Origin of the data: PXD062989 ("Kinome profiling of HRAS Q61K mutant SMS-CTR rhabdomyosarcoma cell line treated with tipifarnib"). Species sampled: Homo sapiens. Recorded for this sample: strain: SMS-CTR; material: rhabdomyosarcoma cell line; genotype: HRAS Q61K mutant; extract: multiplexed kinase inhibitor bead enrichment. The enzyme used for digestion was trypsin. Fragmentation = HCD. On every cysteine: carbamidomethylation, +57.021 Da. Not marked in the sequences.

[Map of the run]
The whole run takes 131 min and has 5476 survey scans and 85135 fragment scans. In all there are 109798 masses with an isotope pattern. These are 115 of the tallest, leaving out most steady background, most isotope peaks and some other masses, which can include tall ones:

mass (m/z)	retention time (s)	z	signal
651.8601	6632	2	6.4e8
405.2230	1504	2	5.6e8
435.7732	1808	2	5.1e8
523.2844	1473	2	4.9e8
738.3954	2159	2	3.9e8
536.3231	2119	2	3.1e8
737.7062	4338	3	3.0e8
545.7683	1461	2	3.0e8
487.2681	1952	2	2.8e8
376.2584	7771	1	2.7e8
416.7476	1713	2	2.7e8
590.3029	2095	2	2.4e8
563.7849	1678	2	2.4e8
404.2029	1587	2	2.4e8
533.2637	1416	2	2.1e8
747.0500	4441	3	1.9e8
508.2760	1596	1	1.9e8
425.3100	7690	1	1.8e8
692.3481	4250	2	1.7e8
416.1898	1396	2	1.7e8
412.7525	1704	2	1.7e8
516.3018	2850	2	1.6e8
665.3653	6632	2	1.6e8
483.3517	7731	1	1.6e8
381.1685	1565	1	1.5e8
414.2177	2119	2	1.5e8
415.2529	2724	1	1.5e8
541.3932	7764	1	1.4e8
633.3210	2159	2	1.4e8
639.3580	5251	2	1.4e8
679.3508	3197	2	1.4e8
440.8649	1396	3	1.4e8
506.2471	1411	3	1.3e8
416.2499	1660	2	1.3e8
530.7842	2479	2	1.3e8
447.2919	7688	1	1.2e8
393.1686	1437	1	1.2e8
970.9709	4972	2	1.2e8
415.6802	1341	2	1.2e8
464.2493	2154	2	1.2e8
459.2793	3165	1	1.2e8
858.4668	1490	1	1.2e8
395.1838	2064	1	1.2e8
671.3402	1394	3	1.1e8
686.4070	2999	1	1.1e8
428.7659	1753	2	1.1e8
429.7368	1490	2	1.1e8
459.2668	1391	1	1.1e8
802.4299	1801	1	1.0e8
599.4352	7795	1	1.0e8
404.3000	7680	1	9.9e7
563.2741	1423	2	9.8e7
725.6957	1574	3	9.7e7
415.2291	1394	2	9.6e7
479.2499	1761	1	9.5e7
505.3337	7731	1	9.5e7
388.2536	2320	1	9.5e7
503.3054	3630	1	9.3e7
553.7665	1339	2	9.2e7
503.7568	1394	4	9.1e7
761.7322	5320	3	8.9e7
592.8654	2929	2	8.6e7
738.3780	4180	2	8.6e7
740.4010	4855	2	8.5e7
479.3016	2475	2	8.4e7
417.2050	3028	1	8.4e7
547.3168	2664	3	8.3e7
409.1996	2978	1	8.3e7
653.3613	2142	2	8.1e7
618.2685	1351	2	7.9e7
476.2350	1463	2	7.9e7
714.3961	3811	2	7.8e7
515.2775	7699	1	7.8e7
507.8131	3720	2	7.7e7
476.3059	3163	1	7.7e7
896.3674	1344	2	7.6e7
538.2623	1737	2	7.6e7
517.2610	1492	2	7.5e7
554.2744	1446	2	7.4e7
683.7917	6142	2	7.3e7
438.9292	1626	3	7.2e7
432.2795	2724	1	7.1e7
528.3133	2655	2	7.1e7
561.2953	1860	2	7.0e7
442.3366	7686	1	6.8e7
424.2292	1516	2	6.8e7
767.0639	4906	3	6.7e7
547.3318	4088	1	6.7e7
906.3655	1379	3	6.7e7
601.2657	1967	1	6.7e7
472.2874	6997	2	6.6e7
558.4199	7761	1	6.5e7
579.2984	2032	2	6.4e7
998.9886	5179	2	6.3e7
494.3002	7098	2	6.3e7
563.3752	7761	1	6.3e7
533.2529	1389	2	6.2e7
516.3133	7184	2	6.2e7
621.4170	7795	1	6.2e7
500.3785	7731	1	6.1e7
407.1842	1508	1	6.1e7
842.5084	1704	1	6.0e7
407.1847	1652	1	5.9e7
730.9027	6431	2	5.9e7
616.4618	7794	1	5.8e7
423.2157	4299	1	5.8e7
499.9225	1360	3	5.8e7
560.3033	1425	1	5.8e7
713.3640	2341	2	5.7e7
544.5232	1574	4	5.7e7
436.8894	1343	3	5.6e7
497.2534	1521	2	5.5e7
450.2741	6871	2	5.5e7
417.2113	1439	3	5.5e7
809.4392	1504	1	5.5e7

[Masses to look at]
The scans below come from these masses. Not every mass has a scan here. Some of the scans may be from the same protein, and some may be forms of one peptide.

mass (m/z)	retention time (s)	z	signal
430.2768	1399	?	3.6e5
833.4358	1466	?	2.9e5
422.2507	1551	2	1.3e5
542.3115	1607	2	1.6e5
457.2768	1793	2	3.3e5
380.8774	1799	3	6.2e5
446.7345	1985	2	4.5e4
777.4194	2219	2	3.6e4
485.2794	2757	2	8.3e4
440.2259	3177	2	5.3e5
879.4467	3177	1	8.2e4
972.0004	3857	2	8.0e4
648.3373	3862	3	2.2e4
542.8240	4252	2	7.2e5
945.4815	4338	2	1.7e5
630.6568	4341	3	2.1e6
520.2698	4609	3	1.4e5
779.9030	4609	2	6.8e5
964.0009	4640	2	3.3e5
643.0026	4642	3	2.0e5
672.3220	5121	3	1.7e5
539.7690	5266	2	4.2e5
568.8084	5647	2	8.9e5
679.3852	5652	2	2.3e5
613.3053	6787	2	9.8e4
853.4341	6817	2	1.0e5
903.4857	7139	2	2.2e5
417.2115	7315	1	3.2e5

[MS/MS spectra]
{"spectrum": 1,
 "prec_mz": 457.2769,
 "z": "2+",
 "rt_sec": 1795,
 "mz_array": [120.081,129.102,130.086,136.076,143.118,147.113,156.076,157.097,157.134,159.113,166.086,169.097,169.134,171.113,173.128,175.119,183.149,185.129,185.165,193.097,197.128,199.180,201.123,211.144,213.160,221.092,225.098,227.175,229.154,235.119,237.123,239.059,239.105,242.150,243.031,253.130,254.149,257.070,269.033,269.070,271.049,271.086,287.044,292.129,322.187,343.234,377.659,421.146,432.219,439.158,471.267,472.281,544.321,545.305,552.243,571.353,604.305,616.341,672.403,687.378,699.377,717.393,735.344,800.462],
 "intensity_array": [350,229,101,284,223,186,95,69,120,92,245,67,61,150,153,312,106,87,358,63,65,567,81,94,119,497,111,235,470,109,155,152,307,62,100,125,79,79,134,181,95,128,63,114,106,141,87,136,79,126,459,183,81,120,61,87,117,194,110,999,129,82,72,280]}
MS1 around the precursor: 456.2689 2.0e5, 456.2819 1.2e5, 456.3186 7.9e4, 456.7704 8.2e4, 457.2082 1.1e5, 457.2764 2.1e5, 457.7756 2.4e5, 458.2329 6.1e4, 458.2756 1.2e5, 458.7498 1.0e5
Proposed peptide: ILAALQER (prob. 98%)
Fragment assignments: 175.119: y1, 199.180: a2, 227.175: b2, 432.219: y3, 545.305: y4, 616.341: y5, 687.378: y6, 800.462: y7

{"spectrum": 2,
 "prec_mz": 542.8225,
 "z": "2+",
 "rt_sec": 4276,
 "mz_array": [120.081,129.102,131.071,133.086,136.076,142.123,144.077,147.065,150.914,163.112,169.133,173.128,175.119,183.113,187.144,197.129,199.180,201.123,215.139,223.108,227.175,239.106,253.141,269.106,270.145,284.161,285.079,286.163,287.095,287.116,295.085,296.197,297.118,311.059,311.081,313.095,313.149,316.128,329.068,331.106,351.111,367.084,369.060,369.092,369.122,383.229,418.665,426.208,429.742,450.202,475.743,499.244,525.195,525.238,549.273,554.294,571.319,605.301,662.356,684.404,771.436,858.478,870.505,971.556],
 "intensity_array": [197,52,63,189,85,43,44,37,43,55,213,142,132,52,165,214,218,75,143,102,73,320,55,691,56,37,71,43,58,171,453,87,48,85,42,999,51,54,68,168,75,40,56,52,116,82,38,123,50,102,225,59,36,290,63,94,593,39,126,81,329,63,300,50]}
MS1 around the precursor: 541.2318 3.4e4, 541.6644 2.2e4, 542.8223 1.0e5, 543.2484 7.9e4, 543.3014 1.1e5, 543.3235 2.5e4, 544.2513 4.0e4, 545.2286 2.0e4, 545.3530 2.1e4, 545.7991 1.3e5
Proposed peptide: LTVSIPGLER (prob. 99%)
Fragment assignments: 175.119: y1, 187.144: a2, 197.129: b2-18, 215.139: b2, 286.163: y5(2+), 296.197: b3-18, 383.229: b4-18, 554.294: y5-17, 571.319: y5, 684.404: y6, 771.436: y7, 870.505: y8, 971.556: y9

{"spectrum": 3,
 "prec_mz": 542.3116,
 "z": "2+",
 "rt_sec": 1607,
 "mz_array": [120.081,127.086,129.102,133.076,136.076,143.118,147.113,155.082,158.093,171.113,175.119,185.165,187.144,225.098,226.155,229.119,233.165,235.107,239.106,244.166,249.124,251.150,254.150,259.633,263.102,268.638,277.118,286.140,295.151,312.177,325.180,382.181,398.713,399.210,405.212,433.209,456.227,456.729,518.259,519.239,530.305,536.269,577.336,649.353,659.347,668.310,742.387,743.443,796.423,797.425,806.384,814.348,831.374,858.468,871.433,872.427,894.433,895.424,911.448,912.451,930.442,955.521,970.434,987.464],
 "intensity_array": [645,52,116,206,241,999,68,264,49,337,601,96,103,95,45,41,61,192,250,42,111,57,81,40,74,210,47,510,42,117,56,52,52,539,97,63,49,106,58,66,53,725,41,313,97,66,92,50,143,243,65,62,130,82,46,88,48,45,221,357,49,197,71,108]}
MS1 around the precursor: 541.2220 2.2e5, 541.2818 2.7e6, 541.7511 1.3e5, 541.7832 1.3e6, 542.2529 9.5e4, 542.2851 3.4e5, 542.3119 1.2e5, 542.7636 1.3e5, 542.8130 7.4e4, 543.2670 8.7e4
Proposed peptide: KPDNILLDR (prob. 65%)
Fragment assignments: 158.093: y1-17, 175.119: y1, 226.155: b2, 743.443: y6, 858.468: y7, 955.521: y8

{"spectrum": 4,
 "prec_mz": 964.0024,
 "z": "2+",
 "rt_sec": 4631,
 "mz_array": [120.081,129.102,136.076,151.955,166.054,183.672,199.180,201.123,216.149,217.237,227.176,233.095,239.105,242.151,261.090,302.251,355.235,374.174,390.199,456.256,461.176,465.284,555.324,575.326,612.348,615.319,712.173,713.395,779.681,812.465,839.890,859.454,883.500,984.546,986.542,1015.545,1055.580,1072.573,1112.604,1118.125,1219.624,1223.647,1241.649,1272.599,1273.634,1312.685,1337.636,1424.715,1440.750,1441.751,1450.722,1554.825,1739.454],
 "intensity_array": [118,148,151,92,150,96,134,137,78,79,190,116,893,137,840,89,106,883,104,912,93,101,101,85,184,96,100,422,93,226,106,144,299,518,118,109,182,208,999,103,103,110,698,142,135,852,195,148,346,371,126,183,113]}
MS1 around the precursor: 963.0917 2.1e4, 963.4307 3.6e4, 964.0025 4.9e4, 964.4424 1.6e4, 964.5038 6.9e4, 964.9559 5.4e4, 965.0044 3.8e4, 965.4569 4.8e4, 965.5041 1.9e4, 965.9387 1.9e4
Proposed peptide: MELLQAEGATAVTGVPSPR (prob. 99%)
Fragment assignments: 199.180: LL-28 internal, 201.123: VT internal, 227.176: LL internal, 233.095: a2, 242.151: LQ internal, 261.090: b2, 355.235: LLQ internal, 374.174: b3, 456.256: y4, 555.324: y5, 612.348: y6, 615.319: b5, 713.395: y7, 812.465: y8, 883.500: y9, 984.546: y10, 1055.580: y11, 1112.604: y12, 1223.647: y13-18, 1241.649: y13, 1312.685: y14, 1440.750: y15, 1441.751: y15 M+1

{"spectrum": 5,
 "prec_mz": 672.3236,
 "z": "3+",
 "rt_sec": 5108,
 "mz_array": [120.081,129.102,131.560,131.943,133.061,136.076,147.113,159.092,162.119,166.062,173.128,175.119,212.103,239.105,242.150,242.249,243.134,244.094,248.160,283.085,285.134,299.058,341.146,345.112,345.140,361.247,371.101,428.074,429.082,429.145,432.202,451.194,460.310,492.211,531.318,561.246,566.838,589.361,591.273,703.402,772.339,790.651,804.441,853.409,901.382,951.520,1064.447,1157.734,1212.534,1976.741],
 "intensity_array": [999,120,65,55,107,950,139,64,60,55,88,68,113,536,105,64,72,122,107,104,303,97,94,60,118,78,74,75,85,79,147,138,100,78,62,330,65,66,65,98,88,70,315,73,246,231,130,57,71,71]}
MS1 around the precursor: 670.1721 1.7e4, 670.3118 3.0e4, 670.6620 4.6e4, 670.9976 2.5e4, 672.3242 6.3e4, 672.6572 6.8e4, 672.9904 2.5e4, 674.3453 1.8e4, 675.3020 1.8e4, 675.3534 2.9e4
Proposed peptide: FHFEPNEYFTNEVLTK (prob. 99%)
Fragment assignments: 120.081: imm F, 129.102: y1-18, 136.076: imm Y, 147.113: y1, 212.103: PN internal, 244.094: NE internal, 248.160: y2, 285.134: b2, 341.146: EPN internal, 345.140: TNE internal, 361.247: y3, 432.202: b3, 451.194: b7(2+), 460.310: y4, 492.211: FTNE internal, 561.246: b4, 589.361: y5, 703.402: y6, 772.339: b6, 804.441: y7, 901.382: b7, 951.520: y8, 1064.447: b8

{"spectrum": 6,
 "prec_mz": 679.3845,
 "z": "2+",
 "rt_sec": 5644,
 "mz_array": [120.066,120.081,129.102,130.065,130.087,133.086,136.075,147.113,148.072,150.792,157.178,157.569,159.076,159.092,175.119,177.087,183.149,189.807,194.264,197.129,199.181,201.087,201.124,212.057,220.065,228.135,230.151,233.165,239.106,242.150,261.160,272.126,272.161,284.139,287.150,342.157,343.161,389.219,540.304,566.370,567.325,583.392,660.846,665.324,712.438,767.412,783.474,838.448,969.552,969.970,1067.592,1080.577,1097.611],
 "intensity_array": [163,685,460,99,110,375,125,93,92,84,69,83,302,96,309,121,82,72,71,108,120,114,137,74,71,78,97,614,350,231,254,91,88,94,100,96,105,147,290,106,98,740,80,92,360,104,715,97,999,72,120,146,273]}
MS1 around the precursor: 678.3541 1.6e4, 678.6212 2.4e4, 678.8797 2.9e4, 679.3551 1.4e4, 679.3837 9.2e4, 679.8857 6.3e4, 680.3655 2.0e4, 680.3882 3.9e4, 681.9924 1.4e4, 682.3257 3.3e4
Proposed peptide: FLQWAEPIVVR (prob. 99%)
Fragment assignments: 120.081: imm F, 159.092: imm W, 175.119: y1, 201.087: AE internal, 233.165: a2, 242.150: LQ internal, 261.160: b2, 389.219: b3, 540.304: y9-18(2+), 566.370: y5-17, 583.392: y5, 712.438: y6, 783.474: y7, 969.552: y8, 1080.577: y9-17, 1097.611: y9

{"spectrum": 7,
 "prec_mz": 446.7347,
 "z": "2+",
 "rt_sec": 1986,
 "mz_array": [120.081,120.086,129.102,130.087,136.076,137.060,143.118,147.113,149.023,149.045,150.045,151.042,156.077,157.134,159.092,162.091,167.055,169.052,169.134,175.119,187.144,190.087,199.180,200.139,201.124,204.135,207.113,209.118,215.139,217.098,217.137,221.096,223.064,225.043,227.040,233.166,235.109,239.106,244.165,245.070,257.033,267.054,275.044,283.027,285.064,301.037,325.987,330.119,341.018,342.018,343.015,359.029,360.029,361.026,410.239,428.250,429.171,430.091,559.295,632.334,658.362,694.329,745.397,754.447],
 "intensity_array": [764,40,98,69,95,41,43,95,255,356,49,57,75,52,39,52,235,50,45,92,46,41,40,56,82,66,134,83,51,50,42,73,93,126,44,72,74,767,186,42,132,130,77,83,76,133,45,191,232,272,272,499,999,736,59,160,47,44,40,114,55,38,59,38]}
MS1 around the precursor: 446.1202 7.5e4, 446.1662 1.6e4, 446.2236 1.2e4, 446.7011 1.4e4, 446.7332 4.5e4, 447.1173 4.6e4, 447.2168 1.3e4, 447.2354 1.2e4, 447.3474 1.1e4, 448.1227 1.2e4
Proposed peptide: FSVMPSPK (prob. 95%)
Fragment assignments: 120.081: imm F, 129.102: y1-18, 130.087: y1-17, 147.113: y1, 207.113: a2, 217.098: b2-18, 235.109: b2, 244.165: y2, 410.239: y4-18, 428.250: y4, 559.295: y5, 658.362: y6, 745.397: y7

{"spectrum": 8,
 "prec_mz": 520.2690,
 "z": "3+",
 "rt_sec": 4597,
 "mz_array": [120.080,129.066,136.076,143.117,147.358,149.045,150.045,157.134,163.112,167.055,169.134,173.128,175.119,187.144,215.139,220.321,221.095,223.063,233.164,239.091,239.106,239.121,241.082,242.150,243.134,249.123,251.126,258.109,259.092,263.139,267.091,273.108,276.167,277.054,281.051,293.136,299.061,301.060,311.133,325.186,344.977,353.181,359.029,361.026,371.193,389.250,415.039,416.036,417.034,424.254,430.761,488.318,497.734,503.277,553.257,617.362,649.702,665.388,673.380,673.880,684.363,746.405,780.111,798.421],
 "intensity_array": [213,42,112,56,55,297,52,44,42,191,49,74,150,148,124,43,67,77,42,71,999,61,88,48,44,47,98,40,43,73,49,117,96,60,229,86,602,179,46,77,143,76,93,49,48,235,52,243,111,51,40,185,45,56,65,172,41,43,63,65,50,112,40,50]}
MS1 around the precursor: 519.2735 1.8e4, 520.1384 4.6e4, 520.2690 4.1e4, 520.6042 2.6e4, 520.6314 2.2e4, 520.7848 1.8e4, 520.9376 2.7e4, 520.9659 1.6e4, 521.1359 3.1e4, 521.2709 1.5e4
Proposed peptide: ELQEALEEEVLTR (prob. 99%)
Fragment assignments: 175.119: y1, 215.139: a2, 243.134: b2, 276.167: y2, 353.181: b3-18, 371.193: b3, 389.250: y3, 488.318: y4, 553.257: b5-18, 617.362: y5, 684.363: b6, 746.405: y6

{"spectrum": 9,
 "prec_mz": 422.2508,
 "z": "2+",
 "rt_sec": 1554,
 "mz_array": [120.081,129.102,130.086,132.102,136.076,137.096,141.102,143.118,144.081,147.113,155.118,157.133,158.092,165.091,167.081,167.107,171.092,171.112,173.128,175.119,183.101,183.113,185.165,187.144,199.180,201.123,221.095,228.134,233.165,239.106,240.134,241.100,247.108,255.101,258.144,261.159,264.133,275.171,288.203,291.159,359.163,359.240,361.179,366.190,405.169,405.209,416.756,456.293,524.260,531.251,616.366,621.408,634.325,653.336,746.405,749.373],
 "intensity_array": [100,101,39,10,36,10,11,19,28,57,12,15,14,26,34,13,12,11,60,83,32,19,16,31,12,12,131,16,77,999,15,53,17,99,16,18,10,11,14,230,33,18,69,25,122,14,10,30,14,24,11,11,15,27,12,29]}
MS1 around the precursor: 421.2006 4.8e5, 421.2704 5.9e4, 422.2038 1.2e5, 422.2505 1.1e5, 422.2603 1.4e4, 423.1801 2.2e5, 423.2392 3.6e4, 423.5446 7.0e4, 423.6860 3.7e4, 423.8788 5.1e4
Proposed peptide: no confident match

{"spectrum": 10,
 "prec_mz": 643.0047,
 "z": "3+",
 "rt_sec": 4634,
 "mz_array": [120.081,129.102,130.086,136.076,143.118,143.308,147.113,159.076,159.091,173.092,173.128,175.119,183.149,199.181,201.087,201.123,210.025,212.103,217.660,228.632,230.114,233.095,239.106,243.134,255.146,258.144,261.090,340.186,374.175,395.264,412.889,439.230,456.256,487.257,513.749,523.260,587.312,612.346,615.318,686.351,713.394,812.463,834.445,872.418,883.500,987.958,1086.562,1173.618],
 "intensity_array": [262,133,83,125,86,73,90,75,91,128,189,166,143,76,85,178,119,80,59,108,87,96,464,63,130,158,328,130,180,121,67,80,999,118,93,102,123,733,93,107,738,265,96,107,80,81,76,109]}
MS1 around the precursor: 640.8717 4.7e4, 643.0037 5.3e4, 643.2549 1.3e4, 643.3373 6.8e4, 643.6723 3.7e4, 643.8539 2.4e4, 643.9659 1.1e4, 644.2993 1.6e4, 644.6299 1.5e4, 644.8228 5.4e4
Same neutral mass as scan 4, at another charge and at about the same time. Recurring here: that scan's b2, b3, b5, y4, y6, y7, y8 and y9.
Proposed peptide: MELLQAEGATAVTGVPSPR (prob. 99%)
Fragment assignments: 159.076: TG internal, 173.092: AT internal, 173.128: VT-28 internal, 175.119: y1, 201.087: AE internal, 201.123: VT internal, 212.103: GAT-18 internal, 228.632: y4(2+), 230.114: GAT internal, 233.095: a2, 243.134: EL internal, 255.146: y2-17, 258.144: VTG internal, 261.090: b2, 374.175: b3, 439.230: y4-17, 456.256: y4, 487.257: b4, 612.346: y6, 615.318: b5, 686.351: b6, 713.394: y7, 812.463: y8, 872.418: b8, 883.500: y9

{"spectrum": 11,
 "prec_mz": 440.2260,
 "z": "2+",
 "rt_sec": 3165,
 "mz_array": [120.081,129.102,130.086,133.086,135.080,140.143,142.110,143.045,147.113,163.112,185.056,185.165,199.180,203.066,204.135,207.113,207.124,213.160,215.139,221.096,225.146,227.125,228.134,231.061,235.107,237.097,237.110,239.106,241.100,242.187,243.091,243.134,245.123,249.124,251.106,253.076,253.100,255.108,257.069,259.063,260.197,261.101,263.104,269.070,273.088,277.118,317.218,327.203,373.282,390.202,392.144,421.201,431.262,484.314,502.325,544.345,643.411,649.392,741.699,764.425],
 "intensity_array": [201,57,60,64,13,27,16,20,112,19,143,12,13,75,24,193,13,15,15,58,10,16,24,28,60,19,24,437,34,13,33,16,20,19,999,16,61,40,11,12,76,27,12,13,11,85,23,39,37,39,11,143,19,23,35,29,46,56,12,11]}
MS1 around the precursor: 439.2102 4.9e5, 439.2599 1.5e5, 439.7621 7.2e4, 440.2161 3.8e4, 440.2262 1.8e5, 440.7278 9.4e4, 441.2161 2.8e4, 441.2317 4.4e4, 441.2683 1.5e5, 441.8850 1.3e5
Proposed peptide: DDFEILK (prob. 99%)
Fragment assignments: 120.081: imm F, 129.102: y1-18, 130.086: y1-17, 147.113: y1, 203.066: a2, 231.061: b2, 242.187: y2-18, 260.197: y2, 373.282: y3, 484.314: y4-18, 502.325: y4, 649.392: y5, 764.425: y6
Likely also present: SFVLNLGK/2 at m/z 439.26, with 204.135: y2, 235.107: b2, 317.218: y3, 431.262: y4, 544.345: y5, 643.411: y6

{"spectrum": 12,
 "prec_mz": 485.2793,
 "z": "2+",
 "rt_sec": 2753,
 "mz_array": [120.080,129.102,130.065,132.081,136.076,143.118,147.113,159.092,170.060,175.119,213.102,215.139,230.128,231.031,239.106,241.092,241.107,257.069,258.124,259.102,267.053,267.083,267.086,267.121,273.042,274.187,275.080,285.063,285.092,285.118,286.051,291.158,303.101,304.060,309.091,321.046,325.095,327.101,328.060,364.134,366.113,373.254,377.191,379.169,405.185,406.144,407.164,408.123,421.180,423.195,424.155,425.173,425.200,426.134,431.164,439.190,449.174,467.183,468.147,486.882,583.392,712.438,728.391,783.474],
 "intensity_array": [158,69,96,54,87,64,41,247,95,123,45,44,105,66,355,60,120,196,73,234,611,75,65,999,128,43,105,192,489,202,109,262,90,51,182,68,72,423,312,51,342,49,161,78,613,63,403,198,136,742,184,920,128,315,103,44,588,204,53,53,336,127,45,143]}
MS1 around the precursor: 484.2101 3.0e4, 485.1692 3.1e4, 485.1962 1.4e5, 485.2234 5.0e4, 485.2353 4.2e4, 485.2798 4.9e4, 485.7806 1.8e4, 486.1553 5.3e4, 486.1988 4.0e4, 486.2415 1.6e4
Compared with scan 6, the neutral mass is about 388.21 Da lighter. Recurring here: scan 6's y1, y5, y6 and y7.
Proposed peptide: WAEPIVVR (prob. 85%)
Fragment assignments: 159.092: imm W, 175.119: y1, 230.128: a2, 258.124: b2, 274.187: y2, 373.254: y3, 583.392: y5, 712.438: y6, 783.474: y7

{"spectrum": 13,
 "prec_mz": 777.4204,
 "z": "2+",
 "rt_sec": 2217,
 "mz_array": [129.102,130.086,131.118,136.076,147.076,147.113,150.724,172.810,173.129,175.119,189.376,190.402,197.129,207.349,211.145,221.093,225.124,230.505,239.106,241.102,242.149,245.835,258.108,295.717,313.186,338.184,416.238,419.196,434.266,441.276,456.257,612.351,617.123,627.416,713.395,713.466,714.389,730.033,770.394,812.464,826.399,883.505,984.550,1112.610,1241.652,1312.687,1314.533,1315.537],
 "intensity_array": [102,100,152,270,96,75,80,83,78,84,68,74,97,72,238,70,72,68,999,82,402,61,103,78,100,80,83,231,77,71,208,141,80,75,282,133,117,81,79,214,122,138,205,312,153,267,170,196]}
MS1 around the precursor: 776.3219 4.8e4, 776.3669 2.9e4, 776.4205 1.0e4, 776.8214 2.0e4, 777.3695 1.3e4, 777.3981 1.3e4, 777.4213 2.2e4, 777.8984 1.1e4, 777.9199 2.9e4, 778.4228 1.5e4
Relative to scan 4, the neutral mass is about 373.16 Da lighter. Shared peaks include scan 4's y6, y7, y8, y9, y10, y12, y13 and y14. Shifted by that mass: scan 4's b5 to 242.149 (b2 here).
Proposed peptide: LQAEGATAVTGVPSPR (prob. 99%)
Fragment assignments: 175.119: y1, 225.124: b2-17, 242.149: b2, 258.108: AEG internal, 313.186: b3, 456.257: y4, 612.351: y6, 713.395: y7, 812.464: y8, 883.505: y9, 984.550: y10, 1112.610: y12, 1241.652: y13, 1312.687: y14

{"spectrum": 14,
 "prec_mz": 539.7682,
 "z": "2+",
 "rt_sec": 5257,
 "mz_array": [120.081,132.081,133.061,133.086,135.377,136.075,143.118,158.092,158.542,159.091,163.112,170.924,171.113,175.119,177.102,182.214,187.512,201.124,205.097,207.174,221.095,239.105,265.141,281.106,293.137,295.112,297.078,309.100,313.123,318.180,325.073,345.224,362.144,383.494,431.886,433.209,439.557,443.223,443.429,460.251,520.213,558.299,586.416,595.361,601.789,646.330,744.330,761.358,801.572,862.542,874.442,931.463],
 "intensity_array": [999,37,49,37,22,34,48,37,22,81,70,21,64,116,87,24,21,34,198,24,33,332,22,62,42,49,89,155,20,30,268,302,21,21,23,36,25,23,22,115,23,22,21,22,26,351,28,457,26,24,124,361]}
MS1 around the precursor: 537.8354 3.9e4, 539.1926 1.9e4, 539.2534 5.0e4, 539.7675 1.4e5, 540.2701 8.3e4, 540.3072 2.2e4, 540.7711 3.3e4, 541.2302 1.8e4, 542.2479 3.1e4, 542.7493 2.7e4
Proposed peptide: FGLDWDGLR (prob. 99%)
Fragment assignments: 120.081: imm F, 143.118: GL-28 internal, 158.092: y1-17, 159.091: imm W, 171.113: GL internal, 175.119: y1, 177.102: a2, 205.097: b2, 318.180: b3, 345.224: y3, 433.209: b4, 443.223: y4-17, 460.251: y4, 646.330: y5, 744.330: y6-17, 761.358: y6, 874.442: y7, 931.463: y8

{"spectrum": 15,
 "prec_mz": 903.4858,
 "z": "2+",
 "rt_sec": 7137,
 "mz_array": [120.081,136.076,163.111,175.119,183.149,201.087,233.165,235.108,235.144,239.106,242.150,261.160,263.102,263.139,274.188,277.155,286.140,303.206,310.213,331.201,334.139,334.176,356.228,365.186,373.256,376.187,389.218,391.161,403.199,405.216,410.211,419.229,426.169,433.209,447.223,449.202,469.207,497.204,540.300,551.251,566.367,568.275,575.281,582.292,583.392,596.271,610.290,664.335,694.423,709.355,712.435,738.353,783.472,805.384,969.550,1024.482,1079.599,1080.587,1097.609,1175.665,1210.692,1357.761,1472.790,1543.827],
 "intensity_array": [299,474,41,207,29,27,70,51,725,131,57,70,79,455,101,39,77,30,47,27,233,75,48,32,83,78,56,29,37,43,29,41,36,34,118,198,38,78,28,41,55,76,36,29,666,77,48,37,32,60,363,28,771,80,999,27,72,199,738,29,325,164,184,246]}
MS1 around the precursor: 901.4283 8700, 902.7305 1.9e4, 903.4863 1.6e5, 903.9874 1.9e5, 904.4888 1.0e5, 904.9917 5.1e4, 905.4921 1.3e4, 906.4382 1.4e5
Against scan 6, the neutral mass is about 448.20 Da heavier. The peaks in common include that scan's y1, y5, y6, y7, y8 and y9. Moved by the same mass: scan 6's b2 to 709.355 (b6 here).
Proposed peptide: YVADFLQWAEPIVVR (prob. 99%)
Fragment assignments: 120.081: imm F, 136.076: imm Y, 175.119: y1, 201.087: AE internal, 233.165: FL-28 internal, 235.108: DF-28 internal, 235.144: a2, 242.150: LQ internal, 261.160: FL internal, 263.102: DF internal, 263.139: b2, 274.188: y2, 286.140: VAD internal, 310.213: PIV internal, 334.139: ADF internal, 334.176: b3, 356.228: y3-17, 373.256: y3, 376.187: DFL internal, 389.218: FLQ internal, 433.209: VADF internal, 447.223: ADFL internal, 449.202: b4, 540.300: y9-18(2+), 566.367: y5-17, 568.275: a5, 583.392: y5, 596.271: b5, 694.423: y6-18, 709.355: b6, 712.435: y6, 783.472: y7, 969.550: y8, 1079.599: y9-18, 1080.587: y9-17, 1097.609: y9, 1210.692: y10, 1357.761: y11, 1472.790: y12, 1543.827: y13

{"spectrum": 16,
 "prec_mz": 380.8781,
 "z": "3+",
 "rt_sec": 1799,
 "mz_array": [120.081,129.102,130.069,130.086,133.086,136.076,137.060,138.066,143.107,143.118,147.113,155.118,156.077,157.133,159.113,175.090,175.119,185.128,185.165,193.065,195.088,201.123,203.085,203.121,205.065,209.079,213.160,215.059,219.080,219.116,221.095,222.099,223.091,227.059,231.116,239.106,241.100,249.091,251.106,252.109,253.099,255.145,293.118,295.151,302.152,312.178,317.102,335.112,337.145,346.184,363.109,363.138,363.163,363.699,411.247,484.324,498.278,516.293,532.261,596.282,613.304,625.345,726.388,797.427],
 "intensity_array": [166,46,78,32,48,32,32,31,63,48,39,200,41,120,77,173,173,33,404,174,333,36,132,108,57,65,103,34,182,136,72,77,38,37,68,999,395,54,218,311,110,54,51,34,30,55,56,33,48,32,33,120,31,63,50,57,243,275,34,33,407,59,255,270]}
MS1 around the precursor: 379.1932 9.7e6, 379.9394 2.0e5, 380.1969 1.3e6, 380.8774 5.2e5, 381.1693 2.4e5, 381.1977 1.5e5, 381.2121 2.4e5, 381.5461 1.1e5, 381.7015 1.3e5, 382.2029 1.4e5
Proposed peptide: IVMAIDSVHR (prob. 99%)
Fragment assignments: 175.119: y1, 185.165: a2, 213.160: b2, 295.151: y2-17, 302.152: VMA internal, 312.178: y2, 363.699: y6(2+), 411.247: y3, 498.278: y4, 596.282: y5-17, 613.304: y5, 726.388: y6, 797.427: y7

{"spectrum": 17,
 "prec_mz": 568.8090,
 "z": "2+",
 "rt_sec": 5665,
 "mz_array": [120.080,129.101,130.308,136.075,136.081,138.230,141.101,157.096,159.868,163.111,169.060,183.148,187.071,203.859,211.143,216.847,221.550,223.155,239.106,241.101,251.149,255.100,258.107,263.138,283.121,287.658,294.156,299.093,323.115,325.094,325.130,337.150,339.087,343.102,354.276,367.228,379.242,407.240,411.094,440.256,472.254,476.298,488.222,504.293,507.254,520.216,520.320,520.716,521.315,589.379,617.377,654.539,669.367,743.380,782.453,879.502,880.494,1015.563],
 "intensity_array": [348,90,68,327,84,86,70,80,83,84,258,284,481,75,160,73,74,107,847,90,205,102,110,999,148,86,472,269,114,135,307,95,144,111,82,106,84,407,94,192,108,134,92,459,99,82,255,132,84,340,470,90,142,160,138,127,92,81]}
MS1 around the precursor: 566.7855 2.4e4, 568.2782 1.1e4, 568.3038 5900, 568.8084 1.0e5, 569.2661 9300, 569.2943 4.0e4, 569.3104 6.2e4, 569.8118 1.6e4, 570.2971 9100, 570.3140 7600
Proposed peptide: EGAPLGVHLPF (prob. 99%)
Fragment assignments: 120.080: imm F, 169.060: b2-18, 187.071: b2, 258.107: b3, 263.138: y2, 294.156: GVH internal, 337.150: b4-18, 407.240: LGVH internal, 440.256: y8(2+), 504.293: y10(2+), 507.254: b6-18, 617.377: PLGVHL internal, 669.367: y6, 743.380: b8-18, 782.453: y7, 879.502: y8

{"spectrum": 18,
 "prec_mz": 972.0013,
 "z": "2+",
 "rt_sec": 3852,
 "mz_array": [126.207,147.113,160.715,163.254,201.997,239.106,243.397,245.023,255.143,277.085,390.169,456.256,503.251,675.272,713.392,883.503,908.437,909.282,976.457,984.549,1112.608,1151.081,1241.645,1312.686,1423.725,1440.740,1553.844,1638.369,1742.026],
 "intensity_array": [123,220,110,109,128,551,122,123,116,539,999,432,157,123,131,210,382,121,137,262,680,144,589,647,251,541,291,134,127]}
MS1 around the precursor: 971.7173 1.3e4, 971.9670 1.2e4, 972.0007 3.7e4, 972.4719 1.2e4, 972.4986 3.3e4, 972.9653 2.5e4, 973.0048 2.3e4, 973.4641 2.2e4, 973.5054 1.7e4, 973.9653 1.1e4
Compared with scan 10, this peptide measures about 16.00 Da heavier. Recurring here: that scan's y4, y7 and y9. Moved by the same mass: scan 10's b2 to 277.085, b3 to 390.169, b4 to 503.251.
Proposed peptide: M(ox)ELLQAEGATAVTGVPSPR (prob. 99%)
Fragment assignments: 255.143: y2-17, 277.085: b2, 390.169: b3, 456.256: y4, 503.251: b4, 713.392: y7, 883.503: y9, 984.549: y10, 1112.608: y12, 1241.645: y13, 1312.686: y14, 1423.725: y15-17, 1440.740: y15, 1553.844: y16

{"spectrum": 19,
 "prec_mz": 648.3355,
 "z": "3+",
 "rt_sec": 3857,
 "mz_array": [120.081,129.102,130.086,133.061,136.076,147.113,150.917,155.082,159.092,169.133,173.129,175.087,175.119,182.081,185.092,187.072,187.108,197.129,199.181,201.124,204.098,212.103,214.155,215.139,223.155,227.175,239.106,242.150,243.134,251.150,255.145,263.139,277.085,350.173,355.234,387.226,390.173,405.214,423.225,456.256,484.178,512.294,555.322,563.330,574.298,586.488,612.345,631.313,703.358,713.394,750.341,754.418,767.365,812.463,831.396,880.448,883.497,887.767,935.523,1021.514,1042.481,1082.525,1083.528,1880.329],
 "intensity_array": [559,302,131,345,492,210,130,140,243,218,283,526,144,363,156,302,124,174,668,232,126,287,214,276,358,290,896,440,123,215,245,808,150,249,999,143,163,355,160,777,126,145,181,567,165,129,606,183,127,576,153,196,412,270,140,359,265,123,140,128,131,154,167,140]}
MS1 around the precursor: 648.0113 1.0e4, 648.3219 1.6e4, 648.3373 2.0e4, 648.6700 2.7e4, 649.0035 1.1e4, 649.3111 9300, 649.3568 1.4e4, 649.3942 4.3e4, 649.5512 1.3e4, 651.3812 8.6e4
The same neutral mass as scan 18, in a different charge state and at about the same time. Shared peaks include scan 18's b2, b3, y4, y7 and y9.
Proposed peptide: M(ox)ELLQAEGATAVTGVPSPR (prob. 99%)
Fragment assignments: 175.119: y1, 255.145: y2-17, 277.085: b2, 355.234: LLQ internal, 390.173: b3, 456.256: y4, 555.322: y5, 612.345: y6, 631.313: b5, 713.394: y7, 812.463: y8, 831.396: b7, 883.497: y9, 1042.481: b10-18

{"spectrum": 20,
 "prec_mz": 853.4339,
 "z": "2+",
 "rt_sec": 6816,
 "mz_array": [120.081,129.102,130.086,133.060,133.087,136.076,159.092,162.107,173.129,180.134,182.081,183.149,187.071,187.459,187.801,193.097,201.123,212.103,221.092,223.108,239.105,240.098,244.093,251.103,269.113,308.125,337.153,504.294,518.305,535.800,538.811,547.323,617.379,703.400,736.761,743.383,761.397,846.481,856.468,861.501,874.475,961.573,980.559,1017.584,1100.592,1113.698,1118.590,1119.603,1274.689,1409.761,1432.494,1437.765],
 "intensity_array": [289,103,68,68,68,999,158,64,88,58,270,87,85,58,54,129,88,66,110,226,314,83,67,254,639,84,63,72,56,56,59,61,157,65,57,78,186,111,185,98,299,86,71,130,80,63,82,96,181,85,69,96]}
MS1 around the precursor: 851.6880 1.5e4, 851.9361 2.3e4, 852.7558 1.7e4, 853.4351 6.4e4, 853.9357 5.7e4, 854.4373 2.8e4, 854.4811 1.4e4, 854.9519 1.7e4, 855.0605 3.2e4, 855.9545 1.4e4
Proposed peptide: EGAPLGVHLPFVGYSY (prob. 90%)
Fragment assignments: 120.081: imm F, 136.076: imm Y, 182.081: y1, 187.071: b2, 193.097: GY-28 internal, 221.092: GY internal, 240.098: b3-18, 251.103: y2-18, 269.113: y2, 308.125: GYS internal, 337.153: b4-18, 504.294: PLGVH internal, 617.379: PLGVHL internal, 743.383: b8-18, 761.397: b8, 846.481: a9, 856.468: b9-18, 874.475: b9, 1100.592: b11-18, 1118.590: b11, 1119.603: b11 M+1, 1274.689: b13, 1409.761: a14, 1437.765: b14

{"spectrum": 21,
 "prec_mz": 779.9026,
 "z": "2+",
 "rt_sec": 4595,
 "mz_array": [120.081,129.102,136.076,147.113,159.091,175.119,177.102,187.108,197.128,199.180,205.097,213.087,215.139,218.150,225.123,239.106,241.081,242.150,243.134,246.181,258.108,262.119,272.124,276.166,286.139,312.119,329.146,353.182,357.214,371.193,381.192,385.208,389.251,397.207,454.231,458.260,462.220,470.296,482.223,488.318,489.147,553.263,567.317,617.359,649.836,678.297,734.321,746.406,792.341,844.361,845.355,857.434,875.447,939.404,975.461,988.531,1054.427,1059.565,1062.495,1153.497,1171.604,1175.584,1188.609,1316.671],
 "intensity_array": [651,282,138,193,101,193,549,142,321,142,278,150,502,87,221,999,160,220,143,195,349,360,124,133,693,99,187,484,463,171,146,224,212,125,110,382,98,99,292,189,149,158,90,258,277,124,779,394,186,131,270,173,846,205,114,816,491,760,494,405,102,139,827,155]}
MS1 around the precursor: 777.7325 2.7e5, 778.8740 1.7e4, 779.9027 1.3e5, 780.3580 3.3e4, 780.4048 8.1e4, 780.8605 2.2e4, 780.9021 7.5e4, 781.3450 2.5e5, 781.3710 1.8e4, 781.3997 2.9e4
Same neutral mass as scan 8, at another charge and at about the same time. Shared peaks include that scan's b2, b3, y1, y2, y3, y4, y5 and y6.
Proposed peptide: ELQEALEEEVLTR (prob. 99%)
Fragment assignments: 175.119: y1, 215.139: a2, 225.123: b2-18, 243.134: b2, 276.166: y2, 329.146: QEA internal, 353.182: b3-18, 371.193: b3, 389.251: y3, 482.223: b4-18, 488.318: y4, 553.263: b5-18, 617.359: y5, 649.836: y11-18(2+), 746.406: y6, 857.434: y7-18, 875.447: y7, 988.531: y8, 1059.565: y9, 1188.609: y10, 1316.671: y11

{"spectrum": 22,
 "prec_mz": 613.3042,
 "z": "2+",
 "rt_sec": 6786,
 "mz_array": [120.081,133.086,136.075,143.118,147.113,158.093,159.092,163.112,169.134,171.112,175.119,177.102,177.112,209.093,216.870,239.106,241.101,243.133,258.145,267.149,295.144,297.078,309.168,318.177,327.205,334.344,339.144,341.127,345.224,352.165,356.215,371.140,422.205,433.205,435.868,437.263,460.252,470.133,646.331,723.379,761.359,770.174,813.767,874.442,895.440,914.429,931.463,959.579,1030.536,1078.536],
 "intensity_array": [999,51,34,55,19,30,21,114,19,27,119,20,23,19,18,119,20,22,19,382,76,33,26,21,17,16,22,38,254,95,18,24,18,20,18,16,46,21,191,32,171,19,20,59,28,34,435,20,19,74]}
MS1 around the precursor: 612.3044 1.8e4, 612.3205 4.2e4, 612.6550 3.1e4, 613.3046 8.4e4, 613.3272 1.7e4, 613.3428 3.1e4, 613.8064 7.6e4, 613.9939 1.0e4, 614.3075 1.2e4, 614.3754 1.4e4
Compared with scan 14, this peptide measures about 147.07 Da heavier. Shared peaks include that scan's y1, y3, y4, y5, y6, y7 and y8. Moved by the same mass: scan 14's b2 to 352.165 (b3 here).
Proposed peptide: FFGLDWDGLR (prob. 99%)
Fragment assignments: 120.081: imm F, 143.118: GL-28 internal, 158.093: y1-17, 159.092: imm W, 171.112: GL internal, 175.119: y1, 267.149: a2, 295.144: b2, 345.224: y3, 352.165: b3, 433.205: FGLD internal, 460.252: y4, 646.331: y5, 761.359: y6, 874.442: y7, 914.429: y8-17, 931.463: y8, 1078.536: y9

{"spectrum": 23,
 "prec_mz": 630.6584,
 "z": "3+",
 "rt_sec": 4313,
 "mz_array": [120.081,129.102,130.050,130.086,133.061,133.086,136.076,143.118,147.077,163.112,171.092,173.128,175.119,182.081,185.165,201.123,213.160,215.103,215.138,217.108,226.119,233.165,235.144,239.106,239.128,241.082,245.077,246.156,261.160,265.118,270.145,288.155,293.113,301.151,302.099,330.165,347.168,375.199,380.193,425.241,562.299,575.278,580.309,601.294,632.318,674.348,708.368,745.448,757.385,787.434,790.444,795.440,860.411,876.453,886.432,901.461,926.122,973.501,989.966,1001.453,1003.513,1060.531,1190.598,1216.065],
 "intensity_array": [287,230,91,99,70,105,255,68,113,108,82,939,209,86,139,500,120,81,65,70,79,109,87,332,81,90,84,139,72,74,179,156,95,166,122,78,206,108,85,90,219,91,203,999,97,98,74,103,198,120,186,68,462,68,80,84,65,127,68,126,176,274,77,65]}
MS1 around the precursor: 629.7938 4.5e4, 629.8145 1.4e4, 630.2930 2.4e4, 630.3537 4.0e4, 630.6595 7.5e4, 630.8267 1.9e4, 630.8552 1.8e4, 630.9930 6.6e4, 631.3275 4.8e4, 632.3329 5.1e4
Proposed peptide: EHLSLPLVDEGVPEEAR (prob. 99%)
Fragment assignments: 175.119: y1, 246.156: y2, 301.151: y5(2+), 302.099: DEG internal, 375.199: y3, 380.193: b3, 425.241: PLVD internal, 562.299: b5-18, 580.309: b5, 601.294: y5, 757.385: y7, 790.444: b7, 886.432: y8, 1001.453: y9, 1190.598: b11
Likely also present: SLSLGEVLDGDR/2 at m/z 630.83, with 201.123: b2, 288.155: b3, 347.168: y3, 575.278: y5, 674.348: y6, 860.411: y8, 973.501: y9, 1060.531: y10

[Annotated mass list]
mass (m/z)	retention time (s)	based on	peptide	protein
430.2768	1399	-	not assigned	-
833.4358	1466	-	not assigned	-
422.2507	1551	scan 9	not assigned	-
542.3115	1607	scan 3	KPDNILLDR (uncertain)	DMPK (or a close relative), if the peptide is right
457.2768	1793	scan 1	ILAALQER	NAP1L1
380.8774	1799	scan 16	IVMAIDSVHR	DMPK
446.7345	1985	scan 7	FSVMPSPK	TUBB2A (or a close relative)
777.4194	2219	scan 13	LQAEGATAVTGVPSPR	DMPK
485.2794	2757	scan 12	WAEPIVVR	DMPK
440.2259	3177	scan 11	DDFEILK	DMPK (or a close relative)
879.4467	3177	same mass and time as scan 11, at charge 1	DDFEILK	DMPK (or a close relative)
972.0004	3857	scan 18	M(ox)ELLQAEGATAVTGVPSPR	DMPK
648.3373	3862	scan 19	M(ox)ELLQAEGATAVTGVPSPR	DMPK
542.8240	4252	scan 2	LTVSIPGLER	COPG1
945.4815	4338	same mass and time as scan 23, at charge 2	EHLSLPLVDEGVPEEAR	DMPK
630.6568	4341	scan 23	EHLSLPLVDEGVPEEAR	DMPK
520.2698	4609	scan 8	ELQEALEEEVLTR	DMPK
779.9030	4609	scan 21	ELQEALEEEVLTR	DMPK
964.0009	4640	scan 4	MELLQAEGATAVTGVPSPR	DMPK
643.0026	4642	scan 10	MELLQAEGATAVTGVPSPR	DMPK
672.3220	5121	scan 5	FHFEPNEYFTNEVLTK	NAP1L1
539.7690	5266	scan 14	FGLDWDGLR	DMPK
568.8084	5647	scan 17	EGAPLGVHLPF	DMPK
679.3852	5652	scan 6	FLQWAEPIVVR	DMPK
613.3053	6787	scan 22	FFGLDWDGLR	DMPK
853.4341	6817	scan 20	EGAPLGVHLPFVGYSY	DMPK
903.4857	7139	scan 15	YVADFLQWAEPIVVR	DMPK
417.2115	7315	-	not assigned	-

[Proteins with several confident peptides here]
- Scans 1 and 5: 2 peptides of Nucleosome assembly protein 1-like 1 (NAP1L1, P55209). These scans cover residues 48-55 and 216-231 of its 391 residues.
- Scans 4, 6, 8, 10, 11, 12, 13, 14, 15, 16, 17, 18, 19, 20, 21, 22 and 23: 13 peptides of Myotonin-protein kinase (DMPK, Q09013). These scans cover residues 46-60, 69-75, 179-188, 295-311, 339-348, 390-405, 470-482 and 524-542 of its 629 residues. 1 of the peptides could also come from a close relative. Scan 3 may belong here too.